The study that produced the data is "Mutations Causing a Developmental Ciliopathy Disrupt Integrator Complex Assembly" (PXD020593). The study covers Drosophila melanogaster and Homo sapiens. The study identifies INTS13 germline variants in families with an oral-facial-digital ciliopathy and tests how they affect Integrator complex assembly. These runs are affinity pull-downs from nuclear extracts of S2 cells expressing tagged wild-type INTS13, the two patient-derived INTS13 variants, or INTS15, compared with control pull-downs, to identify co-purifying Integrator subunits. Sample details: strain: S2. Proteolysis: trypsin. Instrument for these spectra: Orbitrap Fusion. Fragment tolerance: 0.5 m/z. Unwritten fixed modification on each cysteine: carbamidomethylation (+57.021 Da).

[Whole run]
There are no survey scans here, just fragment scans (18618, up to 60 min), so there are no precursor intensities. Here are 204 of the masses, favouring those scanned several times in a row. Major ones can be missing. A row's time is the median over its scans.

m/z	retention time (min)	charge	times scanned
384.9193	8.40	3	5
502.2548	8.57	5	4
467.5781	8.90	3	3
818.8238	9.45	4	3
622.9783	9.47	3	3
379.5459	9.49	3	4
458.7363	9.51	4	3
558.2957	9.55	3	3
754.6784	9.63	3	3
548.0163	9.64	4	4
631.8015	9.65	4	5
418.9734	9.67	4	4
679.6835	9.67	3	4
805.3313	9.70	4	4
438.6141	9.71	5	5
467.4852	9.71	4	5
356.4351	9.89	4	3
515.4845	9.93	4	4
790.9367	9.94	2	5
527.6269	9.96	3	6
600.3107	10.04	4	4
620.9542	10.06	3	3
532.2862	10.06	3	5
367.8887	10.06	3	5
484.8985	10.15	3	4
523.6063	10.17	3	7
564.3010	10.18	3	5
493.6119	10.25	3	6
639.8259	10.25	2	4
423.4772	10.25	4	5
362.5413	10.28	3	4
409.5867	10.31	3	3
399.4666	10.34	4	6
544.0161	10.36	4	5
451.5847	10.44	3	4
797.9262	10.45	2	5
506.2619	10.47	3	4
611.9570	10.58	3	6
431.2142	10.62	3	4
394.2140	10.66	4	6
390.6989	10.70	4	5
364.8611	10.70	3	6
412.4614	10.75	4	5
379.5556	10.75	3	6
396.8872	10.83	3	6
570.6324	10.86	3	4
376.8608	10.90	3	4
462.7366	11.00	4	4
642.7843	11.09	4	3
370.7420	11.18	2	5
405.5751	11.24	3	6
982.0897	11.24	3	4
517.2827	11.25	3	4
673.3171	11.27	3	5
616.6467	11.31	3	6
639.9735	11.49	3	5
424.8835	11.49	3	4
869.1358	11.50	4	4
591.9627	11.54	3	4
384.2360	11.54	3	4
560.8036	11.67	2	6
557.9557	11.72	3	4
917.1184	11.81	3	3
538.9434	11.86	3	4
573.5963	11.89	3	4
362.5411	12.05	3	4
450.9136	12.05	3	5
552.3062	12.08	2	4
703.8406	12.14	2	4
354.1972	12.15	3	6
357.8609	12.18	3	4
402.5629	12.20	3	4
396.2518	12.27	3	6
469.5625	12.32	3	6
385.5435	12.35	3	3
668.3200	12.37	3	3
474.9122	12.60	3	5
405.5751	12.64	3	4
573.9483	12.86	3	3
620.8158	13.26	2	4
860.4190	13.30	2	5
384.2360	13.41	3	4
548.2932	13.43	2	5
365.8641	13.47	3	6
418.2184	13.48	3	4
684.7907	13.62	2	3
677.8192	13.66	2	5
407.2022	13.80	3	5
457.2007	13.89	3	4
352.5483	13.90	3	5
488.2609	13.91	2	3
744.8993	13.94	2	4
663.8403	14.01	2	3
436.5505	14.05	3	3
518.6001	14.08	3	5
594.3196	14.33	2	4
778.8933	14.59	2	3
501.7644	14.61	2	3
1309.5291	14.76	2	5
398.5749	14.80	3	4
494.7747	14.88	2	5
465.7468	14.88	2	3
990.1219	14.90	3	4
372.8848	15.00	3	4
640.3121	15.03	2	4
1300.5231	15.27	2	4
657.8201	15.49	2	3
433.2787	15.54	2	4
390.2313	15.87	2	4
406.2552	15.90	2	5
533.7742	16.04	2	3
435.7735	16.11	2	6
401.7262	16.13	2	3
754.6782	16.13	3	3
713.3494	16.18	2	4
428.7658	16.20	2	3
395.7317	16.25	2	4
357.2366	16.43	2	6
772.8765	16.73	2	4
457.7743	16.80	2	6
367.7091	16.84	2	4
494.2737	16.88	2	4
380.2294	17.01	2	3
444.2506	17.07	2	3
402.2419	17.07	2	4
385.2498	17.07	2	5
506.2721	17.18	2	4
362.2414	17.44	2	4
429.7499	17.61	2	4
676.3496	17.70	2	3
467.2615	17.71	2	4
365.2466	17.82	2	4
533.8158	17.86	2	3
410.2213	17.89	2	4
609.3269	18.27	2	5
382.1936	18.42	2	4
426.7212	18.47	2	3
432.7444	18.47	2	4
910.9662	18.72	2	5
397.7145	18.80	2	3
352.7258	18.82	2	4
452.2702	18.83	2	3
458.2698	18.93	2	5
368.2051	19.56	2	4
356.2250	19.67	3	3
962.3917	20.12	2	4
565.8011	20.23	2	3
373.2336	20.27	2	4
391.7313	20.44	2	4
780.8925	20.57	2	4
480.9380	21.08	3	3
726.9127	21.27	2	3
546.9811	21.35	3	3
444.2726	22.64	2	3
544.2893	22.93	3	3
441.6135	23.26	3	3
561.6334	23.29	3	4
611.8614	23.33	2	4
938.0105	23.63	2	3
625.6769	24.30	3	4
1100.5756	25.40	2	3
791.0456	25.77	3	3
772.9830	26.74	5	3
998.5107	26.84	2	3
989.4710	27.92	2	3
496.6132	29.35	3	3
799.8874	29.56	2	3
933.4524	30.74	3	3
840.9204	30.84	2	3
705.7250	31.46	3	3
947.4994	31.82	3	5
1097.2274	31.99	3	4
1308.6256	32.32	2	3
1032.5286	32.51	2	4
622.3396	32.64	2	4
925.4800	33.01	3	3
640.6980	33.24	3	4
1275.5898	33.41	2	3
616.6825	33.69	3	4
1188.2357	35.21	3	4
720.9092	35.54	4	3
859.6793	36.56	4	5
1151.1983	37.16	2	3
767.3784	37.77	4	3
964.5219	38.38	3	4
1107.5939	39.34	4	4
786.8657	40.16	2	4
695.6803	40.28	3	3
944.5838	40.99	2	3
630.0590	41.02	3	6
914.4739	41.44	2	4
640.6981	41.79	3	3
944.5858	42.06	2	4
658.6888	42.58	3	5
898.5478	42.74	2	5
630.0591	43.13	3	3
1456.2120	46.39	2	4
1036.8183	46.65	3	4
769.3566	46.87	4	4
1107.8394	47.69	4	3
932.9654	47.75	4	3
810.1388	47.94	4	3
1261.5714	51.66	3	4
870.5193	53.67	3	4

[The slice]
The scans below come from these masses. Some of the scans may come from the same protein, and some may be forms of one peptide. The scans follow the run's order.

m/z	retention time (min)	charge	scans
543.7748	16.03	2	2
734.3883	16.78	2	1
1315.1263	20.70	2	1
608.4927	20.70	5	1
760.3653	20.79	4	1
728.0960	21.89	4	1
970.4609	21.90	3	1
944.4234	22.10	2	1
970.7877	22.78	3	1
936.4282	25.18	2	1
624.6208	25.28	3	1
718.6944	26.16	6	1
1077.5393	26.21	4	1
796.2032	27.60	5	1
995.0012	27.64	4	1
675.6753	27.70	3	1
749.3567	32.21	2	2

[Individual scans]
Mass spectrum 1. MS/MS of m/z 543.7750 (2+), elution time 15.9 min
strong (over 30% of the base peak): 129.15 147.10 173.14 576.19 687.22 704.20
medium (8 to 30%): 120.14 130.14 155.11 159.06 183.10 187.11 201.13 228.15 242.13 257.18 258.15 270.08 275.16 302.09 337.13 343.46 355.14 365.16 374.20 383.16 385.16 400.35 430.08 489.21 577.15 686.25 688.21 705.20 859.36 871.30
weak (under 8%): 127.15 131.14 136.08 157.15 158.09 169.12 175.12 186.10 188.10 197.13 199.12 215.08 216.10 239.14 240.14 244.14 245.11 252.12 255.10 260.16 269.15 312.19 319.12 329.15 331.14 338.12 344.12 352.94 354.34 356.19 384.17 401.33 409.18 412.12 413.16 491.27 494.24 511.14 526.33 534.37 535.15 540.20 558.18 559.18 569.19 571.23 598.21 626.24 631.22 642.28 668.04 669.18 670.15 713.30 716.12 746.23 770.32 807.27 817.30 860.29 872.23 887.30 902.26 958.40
Leading candidate: [Gln->pyro-Glu]-QASLQSDVQK
Confidence: 0.99
Other possibilities: none
Identified fragments:
576.19,y(5)
704.20,y(6)
129.15,y(1)-H2O
147.10,y(1)
355.14,a(4)
577.15,y(5) isotope
258.15,y(2)-NH3
275.16,y(2)
374.20,y(3)
705.20,y(6) isotope
383.16,b(4)
489.21,y(4)
365.16,b(4)-H2O
257.18,y(2)-H2O
270.08,b(3)
242.13,a(3)
183.10,b(2)
155.11,a(2)
400.35,y(7)-H2O++
494.24,b(5)-NH3
511.14,b(5)
713.30,b(7)
384.17,b(4) isotope
598.21,b(6)
252.12,b(3)-H2O

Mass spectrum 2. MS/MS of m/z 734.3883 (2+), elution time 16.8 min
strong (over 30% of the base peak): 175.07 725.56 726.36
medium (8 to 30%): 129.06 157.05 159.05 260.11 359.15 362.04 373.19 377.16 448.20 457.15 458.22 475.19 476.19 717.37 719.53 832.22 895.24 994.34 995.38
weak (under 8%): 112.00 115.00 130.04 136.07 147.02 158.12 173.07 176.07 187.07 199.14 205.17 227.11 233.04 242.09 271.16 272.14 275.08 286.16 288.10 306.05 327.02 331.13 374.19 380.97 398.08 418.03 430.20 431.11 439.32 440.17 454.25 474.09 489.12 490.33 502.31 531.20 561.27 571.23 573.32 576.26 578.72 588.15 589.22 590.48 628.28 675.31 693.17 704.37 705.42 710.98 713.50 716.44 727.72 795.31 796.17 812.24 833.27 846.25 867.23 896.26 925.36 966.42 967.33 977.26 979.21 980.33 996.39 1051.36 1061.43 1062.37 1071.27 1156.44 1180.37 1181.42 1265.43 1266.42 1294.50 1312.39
Leading candidate: RSYSQSSVVWIR
Confidence: 0.99
Other possibilities: none
Identified fragments:
726.36,prec-NH3++
725.56,prec-H2O++
175.07,y(1)
476.19,b(4)-H2O
994.34,b(9)
159.05,imm. W
995.38,b(9) isotope
457.15,y(3)-NH3
895.24,b(8)
448.20,b(8)++
157.05,y(1)-H2O
129.06,a(1)
1180.37,b(10)
1181.42,b(10) isotope
896.26,b(8) isotope
1294.50,y(11)-NH3
288.10,y(2)
474.09,y(3)
846.25,y(7)
796.17,b(7)
227.11,b(2)-NH3
136.07,imm. Y
1061.43,y(9)
977.26,b(9)-NH3
573.32,y(4)

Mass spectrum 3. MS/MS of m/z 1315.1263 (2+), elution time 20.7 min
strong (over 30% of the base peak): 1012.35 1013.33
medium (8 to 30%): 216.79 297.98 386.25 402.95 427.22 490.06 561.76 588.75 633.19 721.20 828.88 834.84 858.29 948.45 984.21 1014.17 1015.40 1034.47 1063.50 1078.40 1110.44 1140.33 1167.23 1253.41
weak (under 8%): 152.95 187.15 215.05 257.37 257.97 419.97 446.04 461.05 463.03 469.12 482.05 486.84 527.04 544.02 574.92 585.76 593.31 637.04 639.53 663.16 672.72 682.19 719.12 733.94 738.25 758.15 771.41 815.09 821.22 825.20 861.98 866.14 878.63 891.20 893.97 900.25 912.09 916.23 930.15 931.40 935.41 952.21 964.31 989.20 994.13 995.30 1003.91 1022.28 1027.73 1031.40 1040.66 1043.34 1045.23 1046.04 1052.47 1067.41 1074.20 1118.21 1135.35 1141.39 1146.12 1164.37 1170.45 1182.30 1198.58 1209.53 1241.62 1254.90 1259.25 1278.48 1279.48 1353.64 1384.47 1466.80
Leading candidate: DTEESGDDDVTIVLKPGPQTEQQK
Confidence: 0.99
Other possibilities: none
Identified fragments:
1012.35,y(9)
1013.33,y(9) isotope
633.19,y(5)
858.29,y(7)
948.45,y(17)++
1140.33,y(10)
1078.40,y(20)++
1034.47,y(19)++
216.79,b(2)
561.76,b(5)
1253.41,y(11)
402.95,y(3)
995.30,y(9)-NH3
257.97,y(2)-NH3
1045.23,b(10)-H2O
1146.12,b(11)-H2O
544.02,b(5)-H2O
1164.37,b(11)
1046.04,b(10)-H2O isotope
1141.39,y(10) isotope
733.94,b(7)
1259.25,b(12)-H2O

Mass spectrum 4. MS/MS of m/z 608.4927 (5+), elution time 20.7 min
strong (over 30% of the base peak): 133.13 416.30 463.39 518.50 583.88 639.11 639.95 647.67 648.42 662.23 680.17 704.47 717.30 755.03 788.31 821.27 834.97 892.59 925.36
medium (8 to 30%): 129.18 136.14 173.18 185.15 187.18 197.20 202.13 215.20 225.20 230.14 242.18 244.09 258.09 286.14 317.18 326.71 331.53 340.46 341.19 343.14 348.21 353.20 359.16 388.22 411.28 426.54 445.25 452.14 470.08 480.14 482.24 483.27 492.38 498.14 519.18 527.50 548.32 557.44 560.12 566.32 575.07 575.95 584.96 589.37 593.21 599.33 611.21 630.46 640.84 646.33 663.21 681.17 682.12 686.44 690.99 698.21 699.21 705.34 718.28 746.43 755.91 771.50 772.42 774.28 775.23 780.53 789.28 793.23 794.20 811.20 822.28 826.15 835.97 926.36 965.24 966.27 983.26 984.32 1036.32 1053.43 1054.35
Leading candidate: ECAHLSLN[Deamidated]GASNDCTLQLQHAATELRK
Confidence: 0.95
Other possibilities: none
Identified fragments:
704.47,y(12)++
755.03,y(13)++
583.88,y(10)++
680.17,b(6)-H2O or y(18)-H2O+++
463.39,y(8)++ or b(8)++
834.97,y(14)++
925.36,y(8)
788.31,y(7)
647.67,y(11)++
662.23,y(17)+++
717.30,y(6)
892.59,y(15)++
416.30,y(3)
793.23,b(7)-H2O
1053.43,y(9)
646.33,y(5)
789.28,y(7) isotope
498.14,b(4)
718.28,y(6) isotope
611.21,b(5)
811.20,b(7)
698.21,b(6)
1036.32,b(10)-H2O or y(9)-NH3
794.20,b(7)-H2O isotope
983.26,b(9)

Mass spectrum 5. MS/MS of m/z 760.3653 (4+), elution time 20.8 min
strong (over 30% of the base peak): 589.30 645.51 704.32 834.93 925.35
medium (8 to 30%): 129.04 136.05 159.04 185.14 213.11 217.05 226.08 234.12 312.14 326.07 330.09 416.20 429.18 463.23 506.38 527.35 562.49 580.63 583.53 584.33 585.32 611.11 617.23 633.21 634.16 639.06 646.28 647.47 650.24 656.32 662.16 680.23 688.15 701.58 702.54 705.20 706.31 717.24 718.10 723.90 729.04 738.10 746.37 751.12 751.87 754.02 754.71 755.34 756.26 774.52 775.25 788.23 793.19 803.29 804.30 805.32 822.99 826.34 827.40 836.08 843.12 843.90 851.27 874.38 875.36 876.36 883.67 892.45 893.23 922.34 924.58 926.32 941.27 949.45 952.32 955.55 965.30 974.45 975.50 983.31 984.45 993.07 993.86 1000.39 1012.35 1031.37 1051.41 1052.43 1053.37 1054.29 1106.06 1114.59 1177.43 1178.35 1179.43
Same neutral mass as scan 4, in a different charge state and at about the same time. Shared peaks include scan 4's y(3), y(6), y(7), y(8), y(12)++, y(13)++, y(14)++ and y(15)++.
Leading candidate: ECAHLSLN[Deamidated]GASNDCTLQLQHAATELRK
Confidence: 0.98
Other possibilities: none
Identified fragments:
589.30,y(15)-H2O+++
925.35,y(8)
834.93,y(14)++
704.32,y(12)++
892.45,y(15)++
993.07,y(17)++
949.45,y(16)++
717.24,y(6)
788.23,y(7)
754.71,y(13)++
793.19,b(7)-H2O
1054.29,b(10)
611.11,b(5)
983.31,b(9)
416.20,y(3)
718.10,y(6) isotope
1114.59,y(20)++

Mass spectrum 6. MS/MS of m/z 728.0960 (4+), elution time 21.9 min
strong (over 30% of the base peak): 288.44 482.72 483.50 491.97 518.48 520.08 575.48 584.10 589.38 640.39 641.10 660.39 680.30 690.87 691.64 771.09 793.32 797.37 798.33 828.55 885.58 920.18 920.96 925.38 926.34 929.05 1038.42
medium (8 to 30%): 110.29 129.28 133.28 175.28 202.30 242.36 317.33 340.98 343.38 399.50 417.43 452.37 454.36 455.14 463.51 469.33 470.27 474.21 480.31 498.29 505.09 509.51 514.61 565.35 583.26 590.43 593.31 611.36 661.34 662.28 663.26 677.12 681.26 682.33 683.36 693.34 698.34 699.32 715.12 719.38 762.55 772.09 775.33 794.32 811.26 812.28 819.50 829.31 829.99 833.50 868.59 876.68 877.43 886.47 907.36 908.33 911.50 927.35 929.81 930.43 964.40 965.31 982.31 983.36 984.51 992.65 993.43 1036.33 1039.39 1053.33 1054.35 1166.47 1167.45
Relative to scan 4, the neutral mass is about 129.07 Da lighter. Recurring here: that scan's b(4), b(5), b(6) and b(7). Shifted by that mass, divided by the ion's charge: that scan's y(12)++ to 640.39 (y(11)++ here), y(13)++ to 690.87 (y(12)++ here), y(15)++ to 828.55 (y(14)++ here).
Leading candidate: ECAHLSLNGASNDCTLQLQHAATELR
Confidence: 0.99
Other possibilities: none
Identified fragments:
929.05,y(16)++
771.09,y(13)++
828.55,y(14)++
925.38,y(8) or b(8)
797.37,y(7)
885.58,y(15)++
660.39,y(6)
288.44,y(2)
584.10,y(10)++
690.87,y(12)++
640.39,y(11)++
491.97,b(9)++
589.38,y(5)
1038.42,y(9)
680.30,b(6)-H2O
798.33,y(7) isotope
520.08,y(9)++
518.48,y(4)
793.32,b(7)-H2O
611.36,b(5)
964.40,b(9)-H2O or y(17)++
982.31,b(9)
1039.39,y(9) isotope
698.34,b(6)
811.26,b(7)
1053.33,b(10)
1166.47,y(10)
498.29,b(4)
463.51,b(8)++ or y(8)++
661.34,y(6) isotope
983.36,b(9) isotope
593.31,b(5)-H2O
175.28,y(1)
993.43,y(18)++ or b(18)++
681.26,b(6)-H2O isotope
794.32,b(7)-H2O isotope
590.43,y(5) isotope
1054.35,b(10) isotope
907.36,b(8)-H2O or y(8)-H2O
1167.45,y(10) isotope
812.28,b(7) isotope
417.43,y(3)
699.32,b(6) isotope

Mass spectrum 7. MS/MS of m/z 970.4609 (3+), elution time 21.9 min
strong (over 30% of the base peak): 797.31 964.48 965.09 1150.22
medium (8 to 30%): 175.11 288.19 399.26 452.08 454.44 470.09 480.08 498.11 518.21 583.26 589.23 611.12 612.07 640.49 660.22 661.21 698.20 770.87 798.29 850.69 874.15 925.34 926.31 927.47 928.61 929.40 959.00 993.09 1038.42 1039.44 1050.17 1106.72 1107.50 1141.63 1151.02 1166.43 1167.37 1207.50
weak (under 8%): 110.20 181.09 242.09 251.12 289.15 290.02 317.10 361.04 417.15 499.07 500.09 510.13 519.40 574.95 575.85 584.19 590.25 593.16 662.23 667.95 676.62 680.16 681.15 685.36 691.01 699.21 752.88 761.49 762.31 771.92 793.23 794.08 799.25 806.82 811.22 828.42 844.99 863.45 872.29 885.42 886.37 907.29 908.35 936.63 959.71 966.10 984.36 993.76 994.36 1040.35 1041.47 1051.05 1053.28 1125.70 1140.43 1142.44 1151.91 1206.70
The same neutral mass as scan 6, at another charge and at about the same time. Recurring here: scan 6's y(6), y(7), y(9), y(10), y(11)++, y(13)++, y(14)++ and y(15)++.
Leading candidate: ECAHLSLNGASNDCTLQLQHAATELR
Confidence: 0.99
Other possibilities: none
Identified fragments:
1150.22,y(21)++
797.31,y(7)
288.19,y(2)
925.34,y(8) or b(8)
660.22,y(6)
1038.42,y(9)
498.11,b(4)
850.69,y(23)+++
1050.17,y(19)++
611.12,b(5)
589.23,y(5)
798.29,y(7) isotope
993.09,y(18)++ or b(18)++
1039.44,y(9) isotope
874.15,y(24)+++
1106.72,y(20)++
480.08,b(4)-H2O
470.09,a(4)
661.21,y(6) isotope
1166.43,y(10)
770.87,y(13)++
175.11,y(1)
640.49,y(11)++
698.20,b(6)
518.21,y(4)
612.07,b(5) isotope
1167.37,y(10) isotope
1206.70,y(22)++
590.25,y(5) isotope
1053.28,b(10)
499.07,b(4) isotope
680.16,b(6)-H2O
593.16,b(5)-H2O
290.02,b(2)
811.22,b(7)
417.15,y(3)
885.42,y(15)++
793.23,b(7)-H2O
828.42,y(14)++
699.21,b(6) isotope
872.29,b(16)++
519.40,y(4) isotope
1140.43,b(11)
685.36,b(13)++
681.15,b(6)-H2O isotope
361.04,b(3)

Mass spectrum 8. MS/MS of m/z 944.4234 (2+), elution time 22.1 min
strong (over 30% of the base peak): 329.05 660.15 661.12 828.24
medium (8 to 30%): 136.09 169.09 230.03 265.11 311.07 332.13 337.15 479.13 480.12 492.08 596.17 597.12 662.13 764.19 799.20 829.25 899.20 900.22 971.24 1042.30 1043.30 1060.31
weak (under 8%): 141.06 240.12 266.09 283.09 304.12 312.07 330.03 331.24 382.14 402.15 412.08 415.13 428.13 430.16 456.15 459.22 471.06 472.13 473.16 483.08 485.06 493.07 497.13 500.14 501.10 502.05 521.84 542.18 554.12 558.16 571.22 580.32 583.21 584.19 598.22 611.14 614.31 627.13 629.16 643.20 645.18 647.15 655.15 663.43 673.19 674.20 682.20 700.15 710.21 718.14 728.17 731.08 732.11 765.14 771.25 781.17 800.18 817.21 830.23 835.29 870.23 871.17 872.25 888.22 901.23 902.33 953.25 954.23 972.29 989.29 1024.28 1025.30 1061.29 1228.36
Leading candidate: VGASDAGSTAATAPAPAYM[Oxidation]Y
Confidence: 0.99
Other possibilities: none
Identified fragments:
660.15,y(5)
661.12,y(5) isotope
329.05,y(2)
828.24,y(7)
311.07,y(2)-H2O
829.25,y(7) isotope
492.08,y(3)
136.09,imm. Y
1042.30,b(13)-H2O
899.20,y(8)
1060.31,b(13)
1043.30,b(13)-H2O isotope
799.20,b(10)-H2O
493.07,y(3) isotope
728.17,b(9)-H2O
870.23,b(11)-H2O
888.22,b(11)
412.08,b(5)-H2O
1061.29,b(13) isotope
817.21,b(10)
430.16,b(5)
989.29,b(12)
483.08,b(6)-H2O
800.18,b(10)-H2O isotope
558.16,b(7)
645.18,b(8)
402.15,a(5)
627.13,b(8)-H2O
718.14,a(9)
871.17,b(11)-H2O isotope

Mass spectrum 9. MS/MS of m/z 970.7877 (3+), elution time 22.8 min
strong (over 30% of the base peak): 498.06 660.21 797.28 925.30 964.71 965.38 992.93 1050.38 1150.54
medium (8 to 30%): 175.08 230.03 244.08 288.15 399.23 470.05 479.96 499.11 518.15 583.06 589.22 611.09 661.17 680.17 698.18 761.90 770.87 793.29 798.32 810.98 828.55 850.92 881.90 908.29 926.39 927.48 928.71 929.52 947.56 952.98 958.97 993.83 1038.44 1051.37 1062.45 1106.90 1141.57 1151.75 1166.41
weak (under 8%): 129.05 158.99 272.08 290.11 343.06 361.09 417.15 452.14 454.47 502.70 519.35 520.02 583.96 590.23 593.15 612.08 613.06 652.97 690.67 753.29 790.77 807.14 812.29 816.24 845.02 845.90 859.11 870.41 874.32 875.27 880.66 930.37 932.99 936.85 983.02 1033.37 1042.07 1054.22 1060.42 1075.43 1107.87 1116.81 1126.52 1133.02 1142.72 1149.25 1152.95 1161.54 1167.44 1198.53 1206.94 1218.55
Against scan 7, this peptide measures about 0.98 Da heavier. Shared peaks include scan 7's y(10), y(13)++, y(14)++, y(19)++, y(20)++, y(21)++, y(22)++ and y(23)+++.
Leading candidate: ECAHLSLN[Deamidated]GASNDCTLQLQHAATELR
Confidence: 0.98
Other possibilities: none
Identified fragments:
1150.54,y(21)++
992.93,y(18)++
498.06,b(4)
1050.38,y(19)++
660.21,y(6)
925.30,y(8)
797.28,y(7)
611.09,b(5)
1038.44,y(9)
288.15,y(2)
926.39,y(8) isotope
850.92,y(23)+++
589.22,y(5)
1106.90,y(20)++
770.87,y(13)++
798.32,y(7) isotope
698.18,b(6)
518.15,y(4)
175.08,y(1)
1166.41,y(10)
479.96,b(4)-H2O
661.17,y(6) isotope
499.11,b(4) isotope
680.17,b(6)-H2O
828.55,y(14)++
793.29,b(7)-H2O
470.05,a(4)
908.29,b(8)-H2O
1141.57,y(21)-H2O++ or b(11)
1167.44,y(10) isotope
343.06,b(3)-H2O
417.15,y(3)
361.09,b(3)
290.11,b(2)
816.24,b(15)++
590.23,y(5) isotope
1161.54,b(21)++
593.15,b(5)-H2O
936.85,b(17)++
1206.94,y(22)++
612.08,b(5) isotope

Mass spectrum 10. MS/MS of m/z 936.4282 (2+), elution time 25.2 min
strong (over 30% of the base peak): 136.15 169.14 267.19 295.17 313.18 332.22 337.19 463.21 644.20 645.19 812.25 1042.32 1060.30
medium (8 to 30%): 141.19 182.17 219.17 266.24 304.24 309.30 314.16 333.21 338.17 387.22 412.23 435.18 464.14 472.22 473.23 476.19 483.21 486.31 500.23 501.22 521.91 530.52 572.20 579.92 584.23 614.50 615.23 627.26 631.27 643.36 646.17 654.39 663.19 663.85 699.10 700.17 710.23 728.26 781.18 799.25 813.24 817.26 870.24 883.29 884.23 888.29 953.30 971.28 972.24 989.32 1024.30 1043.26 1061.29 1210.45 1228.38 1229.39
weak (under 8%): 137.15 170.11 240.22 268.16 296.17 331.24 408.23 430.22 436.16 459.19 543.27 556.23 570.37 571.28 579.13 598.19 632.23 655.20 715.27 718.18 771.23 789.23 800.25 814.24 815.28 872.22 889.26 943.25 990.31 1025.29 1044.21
Compared with scan 8, this peptide measures about 15.99 Da lighter. Shared peaks include scan 8's b(5), b(10), b(11), b(12) and b(13). Moved by the same mass: scan 8's y(2) to 313.18, y(3) to 476.19, y(5) to 644.20, y(7) to 812.25, y(8) to 883.29.
Leading candidate: VGASDAGSTAATAPAPAYMY
Confidence: 0.99
Other possibilities: none
Identified fragments:
644.20,y(5)
136.15,imm. Y
313.18,y(2)
812.25,y(7)
1042.32,b(13)-H2O
1060.30,b(13)
813.24,y(7) isotope
1043.26,b(13)-H2O isotope
1061.29,b(13) isotope
971.28,b(12)-H2O
799.25,b(10)-H2O
883.29,y(8)
476.19,y(3)
888.29,b(11)
1228.38,b(15)
972.24,b(12)-H2O isotope
870.24,b(11)-H2O
989.32,b(12)
817.26,b(10)
1229.39,b(15) isotope
728.26,b(9)-H2O
627.26,b(8)-H2O
483.21,b(6)-H2O
884.23,y(8) isotope
1210.45,b(15)-H2O
889.26,b(11) isotope
800.25,b(10)-H2O isotope
715.27,y(6)
718.18,a(9)
430.22,b(5)
789.23,a(10)
990.31,b(12) isotope

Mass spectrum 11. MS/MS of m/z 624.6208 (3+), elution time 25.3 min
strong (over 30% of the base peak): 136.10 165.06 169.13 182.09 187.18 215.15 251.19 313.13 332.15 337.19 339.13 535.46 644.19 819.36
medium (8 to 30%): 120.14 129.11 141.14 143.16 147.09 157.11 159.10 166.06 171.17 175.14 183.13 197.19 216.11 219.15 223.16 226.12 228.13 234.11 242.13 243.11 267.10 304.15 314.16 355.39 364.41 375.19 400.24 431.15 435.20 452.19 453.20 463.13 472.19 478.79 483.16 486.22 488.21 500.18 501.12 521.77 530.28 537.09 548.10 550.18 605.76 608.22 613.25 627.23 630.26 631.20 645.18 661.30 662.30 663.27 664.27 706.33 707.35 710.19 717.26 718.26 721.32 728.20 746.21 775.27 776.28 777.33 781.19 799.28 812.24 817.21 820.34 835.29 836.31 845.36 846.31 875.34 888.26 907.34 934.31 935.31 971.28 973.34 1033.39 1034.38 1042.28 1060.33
The same neutral mass as scan 10, at another charge and at about the same time. Recurring here: that scan's y(2), y(5) and y(7).
Leading candidate: VGASDAGSTAATAPAPAYMY
Confidence: 0.99
Other possibilities: none
Identified fragments:
136.10,imm. Y
182.09,y(1)
644.19,y(5)
313.13,y(2)
812.24,y(7)
157.11,b(2)
129.11,a(2)
228.13,b(3)
746.21,b(9)

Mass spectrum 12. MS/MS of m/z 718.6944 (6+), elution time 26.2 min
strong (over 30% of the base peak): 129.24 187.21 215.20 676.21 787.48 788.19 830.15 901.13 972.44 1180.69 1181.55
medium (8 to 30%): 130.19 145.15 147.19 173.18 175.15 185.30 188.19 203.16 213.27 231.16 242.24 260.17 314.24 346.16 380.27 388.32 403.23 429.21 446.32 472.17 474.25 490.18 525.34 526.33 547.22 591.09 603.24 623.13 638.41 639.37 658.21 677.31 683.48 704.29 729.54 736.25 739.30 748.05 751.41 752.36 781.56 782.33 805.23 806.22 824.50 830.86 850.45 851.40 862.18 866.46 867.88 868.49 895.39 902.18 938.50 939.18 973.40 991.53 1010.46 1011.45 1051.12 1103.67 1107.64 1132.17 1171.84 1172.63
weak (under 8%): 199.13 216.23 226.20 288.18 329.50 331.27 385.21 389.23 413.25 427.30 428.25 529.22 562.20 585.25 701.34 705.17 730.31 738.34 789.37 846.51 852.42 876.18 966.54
Leading candidate: DSKDTEESGDDDVTIVLKPGPQTEQQKENLCVLLHGALK
Confidence: 0.99
Other possibilities: none
Identified fragments:
901.13,y(24)+++
787.48,y(21)+++
788.19,b(7)-NH3
1180.69,y(21)++
972.44,y(26)+++
676.21,b(6)
830.15,y(22)+++
525.34,y(5)
751.41,y(7)
638.41,y(6)
805.23,b(7)
388.32,y(4)
403.23,b(7)++
260.17,y(2)
748.05,y(13)++ or b(14)++
1010.46,y(9)
850.45,y(8)
547.22,b(5)
677.31,b(6) isotope
658.21,b(6)-H2O
752.36,y(7) isotope
639.37,y(6) isotope
1132.17,y(20)++
1011.45,y(9) isotope
147.19,y(1)
1103.67,y(19)++
806.22,b(7) isotope
529.22,b(5)-H2O
331.27,y(3)
428.25,b(4)-H2O
789.37,b(7)-NH3 isotope
562.20,y(10)++
389.23,y(4) isotope

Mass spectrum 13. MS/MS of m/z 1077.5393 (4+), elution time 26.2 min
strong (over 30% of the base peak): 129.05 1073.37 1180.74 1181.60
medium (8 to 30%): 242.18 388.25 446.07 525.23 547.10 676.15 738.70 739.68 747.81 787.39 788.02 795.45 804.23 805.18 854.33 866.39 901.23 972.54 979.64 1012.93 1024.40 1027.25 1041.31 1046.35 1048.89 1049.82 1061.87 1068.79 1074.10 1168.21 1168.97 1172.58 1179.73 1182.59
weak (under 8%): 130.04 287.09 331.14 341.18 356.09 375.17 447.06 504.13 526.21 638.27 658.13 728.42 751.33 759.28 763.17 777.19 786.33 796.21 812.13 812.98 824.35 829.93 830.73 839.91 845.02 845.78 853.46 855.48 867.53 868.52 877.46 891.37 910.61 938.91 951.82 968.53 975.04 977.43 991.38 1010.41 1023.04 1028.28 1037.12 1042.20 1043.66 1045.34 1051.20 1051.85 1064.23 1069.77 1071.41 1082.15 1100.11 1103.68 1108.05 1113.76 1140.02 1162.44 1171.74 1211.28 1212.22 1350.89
Same neutral mass as scan 12, in a different charge state and at about the same time. Recurring here: scan 12's b(6), y(4), y(5), y(6), y(7), y(9), y(19)++ and y(21)++.
Leading candidate: DSKDTEESGDDDVTIVLKPGPQTEQQKENLCVLLHGALK
Confidence: 0.99
Other possibilities: none
Identified fragments:
1180.74,y(21)++
1073.37,prec-H2O++++
129.05,y(1)-H2O
747.81,b(14)++ or y(13)++
676.15,b(6)
787.39,y(21)+++ or b(7)-H2O
242.18,y(2)-H2O
1168.21,y(32)+++
547.10,b(5)
525.23,y(5)
388.25,y(4)
1024.40,b(28)+++
804.23,b(15)++ or b(23)-H2O+++
446.07,b(4)
854.33,b(16)++
1046.35,b(10)-H2O
751.33,y(7)
1023.04,b(19)++
1350.89,y(24)++
1103.68,y(19)++
1010.41,y(9)
638.27,y(6)
1064.23,b(10)

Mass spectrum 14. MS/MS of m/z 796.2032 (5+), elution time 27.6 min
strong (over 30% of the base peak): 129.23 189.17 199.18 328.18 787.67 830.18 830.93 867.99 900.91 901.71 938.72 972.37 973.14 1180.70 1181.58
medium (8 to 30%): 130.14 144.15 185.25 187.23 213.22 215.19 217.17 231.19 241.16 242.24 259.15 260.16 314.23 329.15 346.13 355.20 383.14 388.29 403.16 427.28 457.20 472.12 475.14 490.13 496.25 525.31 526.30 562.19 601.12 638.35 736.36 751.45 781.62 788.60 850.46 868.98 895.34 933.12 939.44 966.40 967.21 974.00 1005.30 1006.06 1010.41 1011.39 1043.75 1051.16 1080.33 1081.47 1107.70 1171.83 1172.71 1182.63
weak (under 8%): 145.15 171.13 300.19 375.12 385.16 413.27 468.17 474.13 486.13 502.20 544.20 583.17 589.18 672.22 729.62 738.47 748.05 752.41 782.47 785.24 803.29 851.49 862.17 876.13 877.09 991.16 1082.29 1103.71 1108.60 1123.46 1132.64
Compared with scan 12, the neutral mass is about 330.14 Da lighter. The peaks in common include that scan's y(8), y(9), y(19)++, y(21)++, y(21)+++, y(22)+++, y(24)+++ and y(26)+++. Shifted by that mass: that scan's b(5) to 217.17 (b(2) here), b(6) to 346.13 (b(3) here), b(7) to 475.14 (b(4) here).
Leading candidate: DTEESGDDDVTIVLKPGPQTEQQKENLCVLLHGALK
Confidence: 0.99
Other possibilities: none
Identified fragments:
972.37,y(26)+++
1180.70,y(21)++
787.67,y(21)+++
129.23,y(1)-H2O
900.91,y(24)+++
867.99,y(23)+++
938.72,y(25)+++
328.18,b(3)-H2O
189.17,a(2)
830.18,y(22)+++
217.17,b(2)
314.23,y(3)-NH3
242.24,y(2)-H2O
346.13,b(3)
525.31,y(5)
388.29,y(4)
751.45,y(7)
638.35,y(6)
850.46,y(8)
475.14,b(4)
1010.41,y(9)
457.20,b(4)-H2O
601.12,b(6)-H2O
562.19,b(5)
1011.39,y(9) isotope
544.20,b(5)-H2O
748.05,y(13)++
1103.71,y(19)++
991.16,y(17)++
851.49,y(8) isotope
876.13,y(15)++
752.41,y(7) isotope

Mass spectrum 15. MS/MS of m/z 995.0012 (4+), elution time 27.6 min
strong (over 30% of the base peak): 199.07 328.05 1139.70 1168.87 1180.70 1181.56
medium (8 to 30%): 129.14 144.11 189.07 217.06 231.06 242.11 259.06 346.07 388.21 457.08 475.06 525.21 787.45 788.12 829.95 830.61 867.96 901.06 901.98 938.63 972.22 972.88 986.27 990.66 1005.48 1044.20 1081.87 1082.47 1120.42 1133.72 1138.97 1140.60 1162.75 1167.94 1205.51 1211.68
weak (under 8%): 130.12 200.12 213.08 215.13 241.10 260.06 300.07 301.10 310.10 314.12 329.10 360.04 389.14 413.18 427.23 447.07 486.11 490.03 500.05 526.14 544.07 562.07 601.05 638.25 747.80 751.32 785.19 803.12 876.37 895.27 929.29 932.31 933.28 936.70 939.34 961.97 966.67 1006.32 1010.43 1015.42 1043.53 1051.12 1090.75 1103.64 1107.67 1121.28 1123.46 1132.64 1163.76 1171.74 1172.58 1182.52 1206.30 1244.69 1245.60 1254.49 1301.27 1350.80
Same neutral mass as scan 14, at another charge and at about the same time. Shared peaks include scan 14's y(6), y(19)++, y(21)++, y(21)+++, y(23)+++, y(24)+++, y(25)+++ and y(26)+++.
Leading candidate: DTEESGDDDVTIVLKPGPQTEQQKENLCVLLHGALK
Confidence: 0.99
Other possibilities: none
Identified fragments:
1139.70,y(31)+++
1180.70,y(21)++
328.05,b(3)-H2O
199.07,b(2)-H2O
901.06,y(24)+++
972.22,y(26)+++
189.07,a(2)
217.06,b(2)
1211.68,y(33)+++
346.07,b(3)
1120.42,y(30)+++
129.14,y(1)-H2O
1005.48,y(27)+++
867.96,y(23)+++
787.45,y(21)+++
938.63,y(25)+++
475.06,b(4)
525.21,y(5)
457.08,b(4)-H2O
242.11,y(2)-H2O
388.21,y(4)
1244.69,y(22)++
1301.27,y(23)++
638.25,y(6)
562.07,b(5)
1103.64,y(19)++
1350.80,y(24)++

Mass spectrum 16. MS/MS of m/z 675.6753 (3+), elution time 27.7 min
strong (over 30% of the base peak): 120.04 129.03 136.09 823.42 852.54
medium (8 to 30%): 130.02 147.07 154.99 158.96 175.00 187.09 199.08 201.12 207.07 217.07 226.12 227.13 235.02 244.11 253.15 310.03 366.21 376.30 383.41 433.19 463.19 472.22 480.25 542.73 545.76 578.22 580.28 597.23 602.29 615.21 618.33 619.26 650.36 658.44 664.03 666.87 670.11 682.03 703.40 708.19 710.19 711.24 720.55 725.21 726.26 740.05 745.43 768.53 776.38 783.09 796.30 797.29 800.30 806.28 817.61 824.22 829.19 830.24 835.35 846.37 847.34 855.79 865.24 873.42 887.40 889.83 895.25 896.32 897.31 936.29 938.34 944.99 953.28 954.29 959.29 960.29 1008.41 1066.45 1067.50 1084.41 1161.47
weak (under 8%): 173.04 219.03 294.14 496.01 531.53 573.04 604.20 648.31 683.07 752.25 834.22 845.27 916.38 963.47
Leading candidate: VGDKWYGFIYAFTDSKK
Confidence: 0.99
Other possibilities: none
Identified fragments:
120.04,imm. F
823.42,b(14)-H2O++
136.09,imm. Y
129.03,a(2) or y(1)-H2O
953.28,b(8)
796.30,y(7)
725.21,y(6)
959.29,y(8)
147.07,y(1)
1066.45,b(9)
960.29,y(8) isotope
726.26,y(6) isotope
578.22,y(5)
806.28,b(7)
954.29,b(8) isotope
797.29,y(7) isotope
615.21,b(10)++
480.25,y(8)++
1067.50,b(9) isotope
158.96,imm. W
708.19,y(6)-NH3
963.47,y(16)++

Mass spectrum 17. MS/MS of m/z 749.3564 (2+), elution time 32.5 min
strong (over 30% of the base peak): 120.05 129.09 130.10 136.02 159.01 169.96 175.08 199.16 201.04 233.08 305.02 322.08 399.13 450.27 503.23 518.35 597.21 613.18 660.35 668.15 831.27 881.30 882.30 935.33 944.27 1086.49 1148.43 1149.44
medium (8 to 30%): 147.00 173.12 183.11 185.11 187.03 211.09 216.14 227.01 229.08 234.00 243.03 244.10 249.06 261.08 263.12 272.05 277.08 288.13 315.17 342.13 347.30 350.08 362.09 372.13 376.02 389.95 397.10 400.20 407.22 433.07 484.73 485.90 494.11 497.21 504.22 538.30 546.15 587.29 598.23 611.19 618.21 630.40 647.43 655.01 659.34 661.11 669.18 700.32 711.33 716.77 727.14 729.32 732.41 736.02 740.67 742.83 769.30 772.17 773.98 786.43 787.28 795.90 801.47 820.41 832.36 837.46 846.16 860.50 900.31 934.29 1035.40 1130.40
Leading candidate: WYGFIYAFTDSK
Confidence: 0.99
Other possibilities: none
Identified fragments:
120.05,imm. F
136.02,imm. Y
322.08,a(2)
1148.43,y(10)
597.21,y(5)
831.27,y(7)
129.09,y(1)-H2O
450.27,y(4)
944.27,y(8)
668.15,y(6)
832.36,y(7) isotope
407.22,b(3) or y(7)-H2O++
147.00,y(1)
350.08,b(2)
433.07,y(4)-NH3
546.15,y(9)++
598.23,y(5) isotope

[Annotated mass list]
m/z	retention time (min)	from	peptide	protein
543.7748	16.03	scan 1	[Gln->pyro-Glu]-QASLQSDVQK	IntS14
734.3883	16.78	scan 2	RSYSQSSVVWIR	IntS14
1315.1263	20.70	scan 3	DTEESGDDDVTIVLKPGPQTEQQK	IntS14
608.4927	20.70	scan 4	ECAHLSLN[Deamidated]GASNDCTLQLQHAATELRK	IntS14
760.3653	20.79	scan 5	ECAHLSLN[Deamidated]GASNDCTLQLQHAATELRK	IntS14
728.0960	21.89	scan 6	ECAHLSLNGASNDCTLQLQHAATELR	IntS14
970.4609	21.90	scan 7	ECAHLSLNGASNDCTLQLQHAATELR	IntS14
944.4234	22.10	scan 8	VGASDAGSTAATAPAPAYM[Oxidation]Y	IntS14
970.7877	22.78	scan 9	ECAHLSLN[Deamidated]GASNDCTLQLQHAATELR	IntS14
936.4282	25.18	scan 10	VGASDAGSTAATAPAPAYMY	IntS14
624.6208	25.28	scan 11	VGASDAGSTAATAPAPAYMY	IntS14
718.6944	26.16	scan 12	DSKDTEESGDDDVTIVLKPGPQTEQQKENLCVLLHGALK	IntS14
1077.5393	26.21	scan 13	DSKDTEESGDDDVTIVLKPGPQTEQQKENLCVLLHGALK	IntS14
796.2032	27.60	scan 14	DTEESGDDDVTIVLKPGPQTEQQKENLCVLLHGALK	IntS14
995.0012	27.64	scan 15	DTEESGDDDVTIVLKPGPQTEQQKENLCVLLHGALK	IntS14
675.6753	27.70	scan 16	VGDKWYGFIYAFTDSKK	IntS14
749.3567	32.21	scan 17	WYGFIYAFTDSK	IntS14

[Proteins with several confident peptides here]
- Scans 1, 2, 3, 4, 5, 6, 7, 8, 9, 10, 11, 12, 13, 14, 15, 16 and 17: 10 peptides of Integrator complex subunit 14 (IntS14, Q9VPY0). These scans cover residues 350-388, 398-414, 460-481, 526-552 and 568-587 of its 587 residues.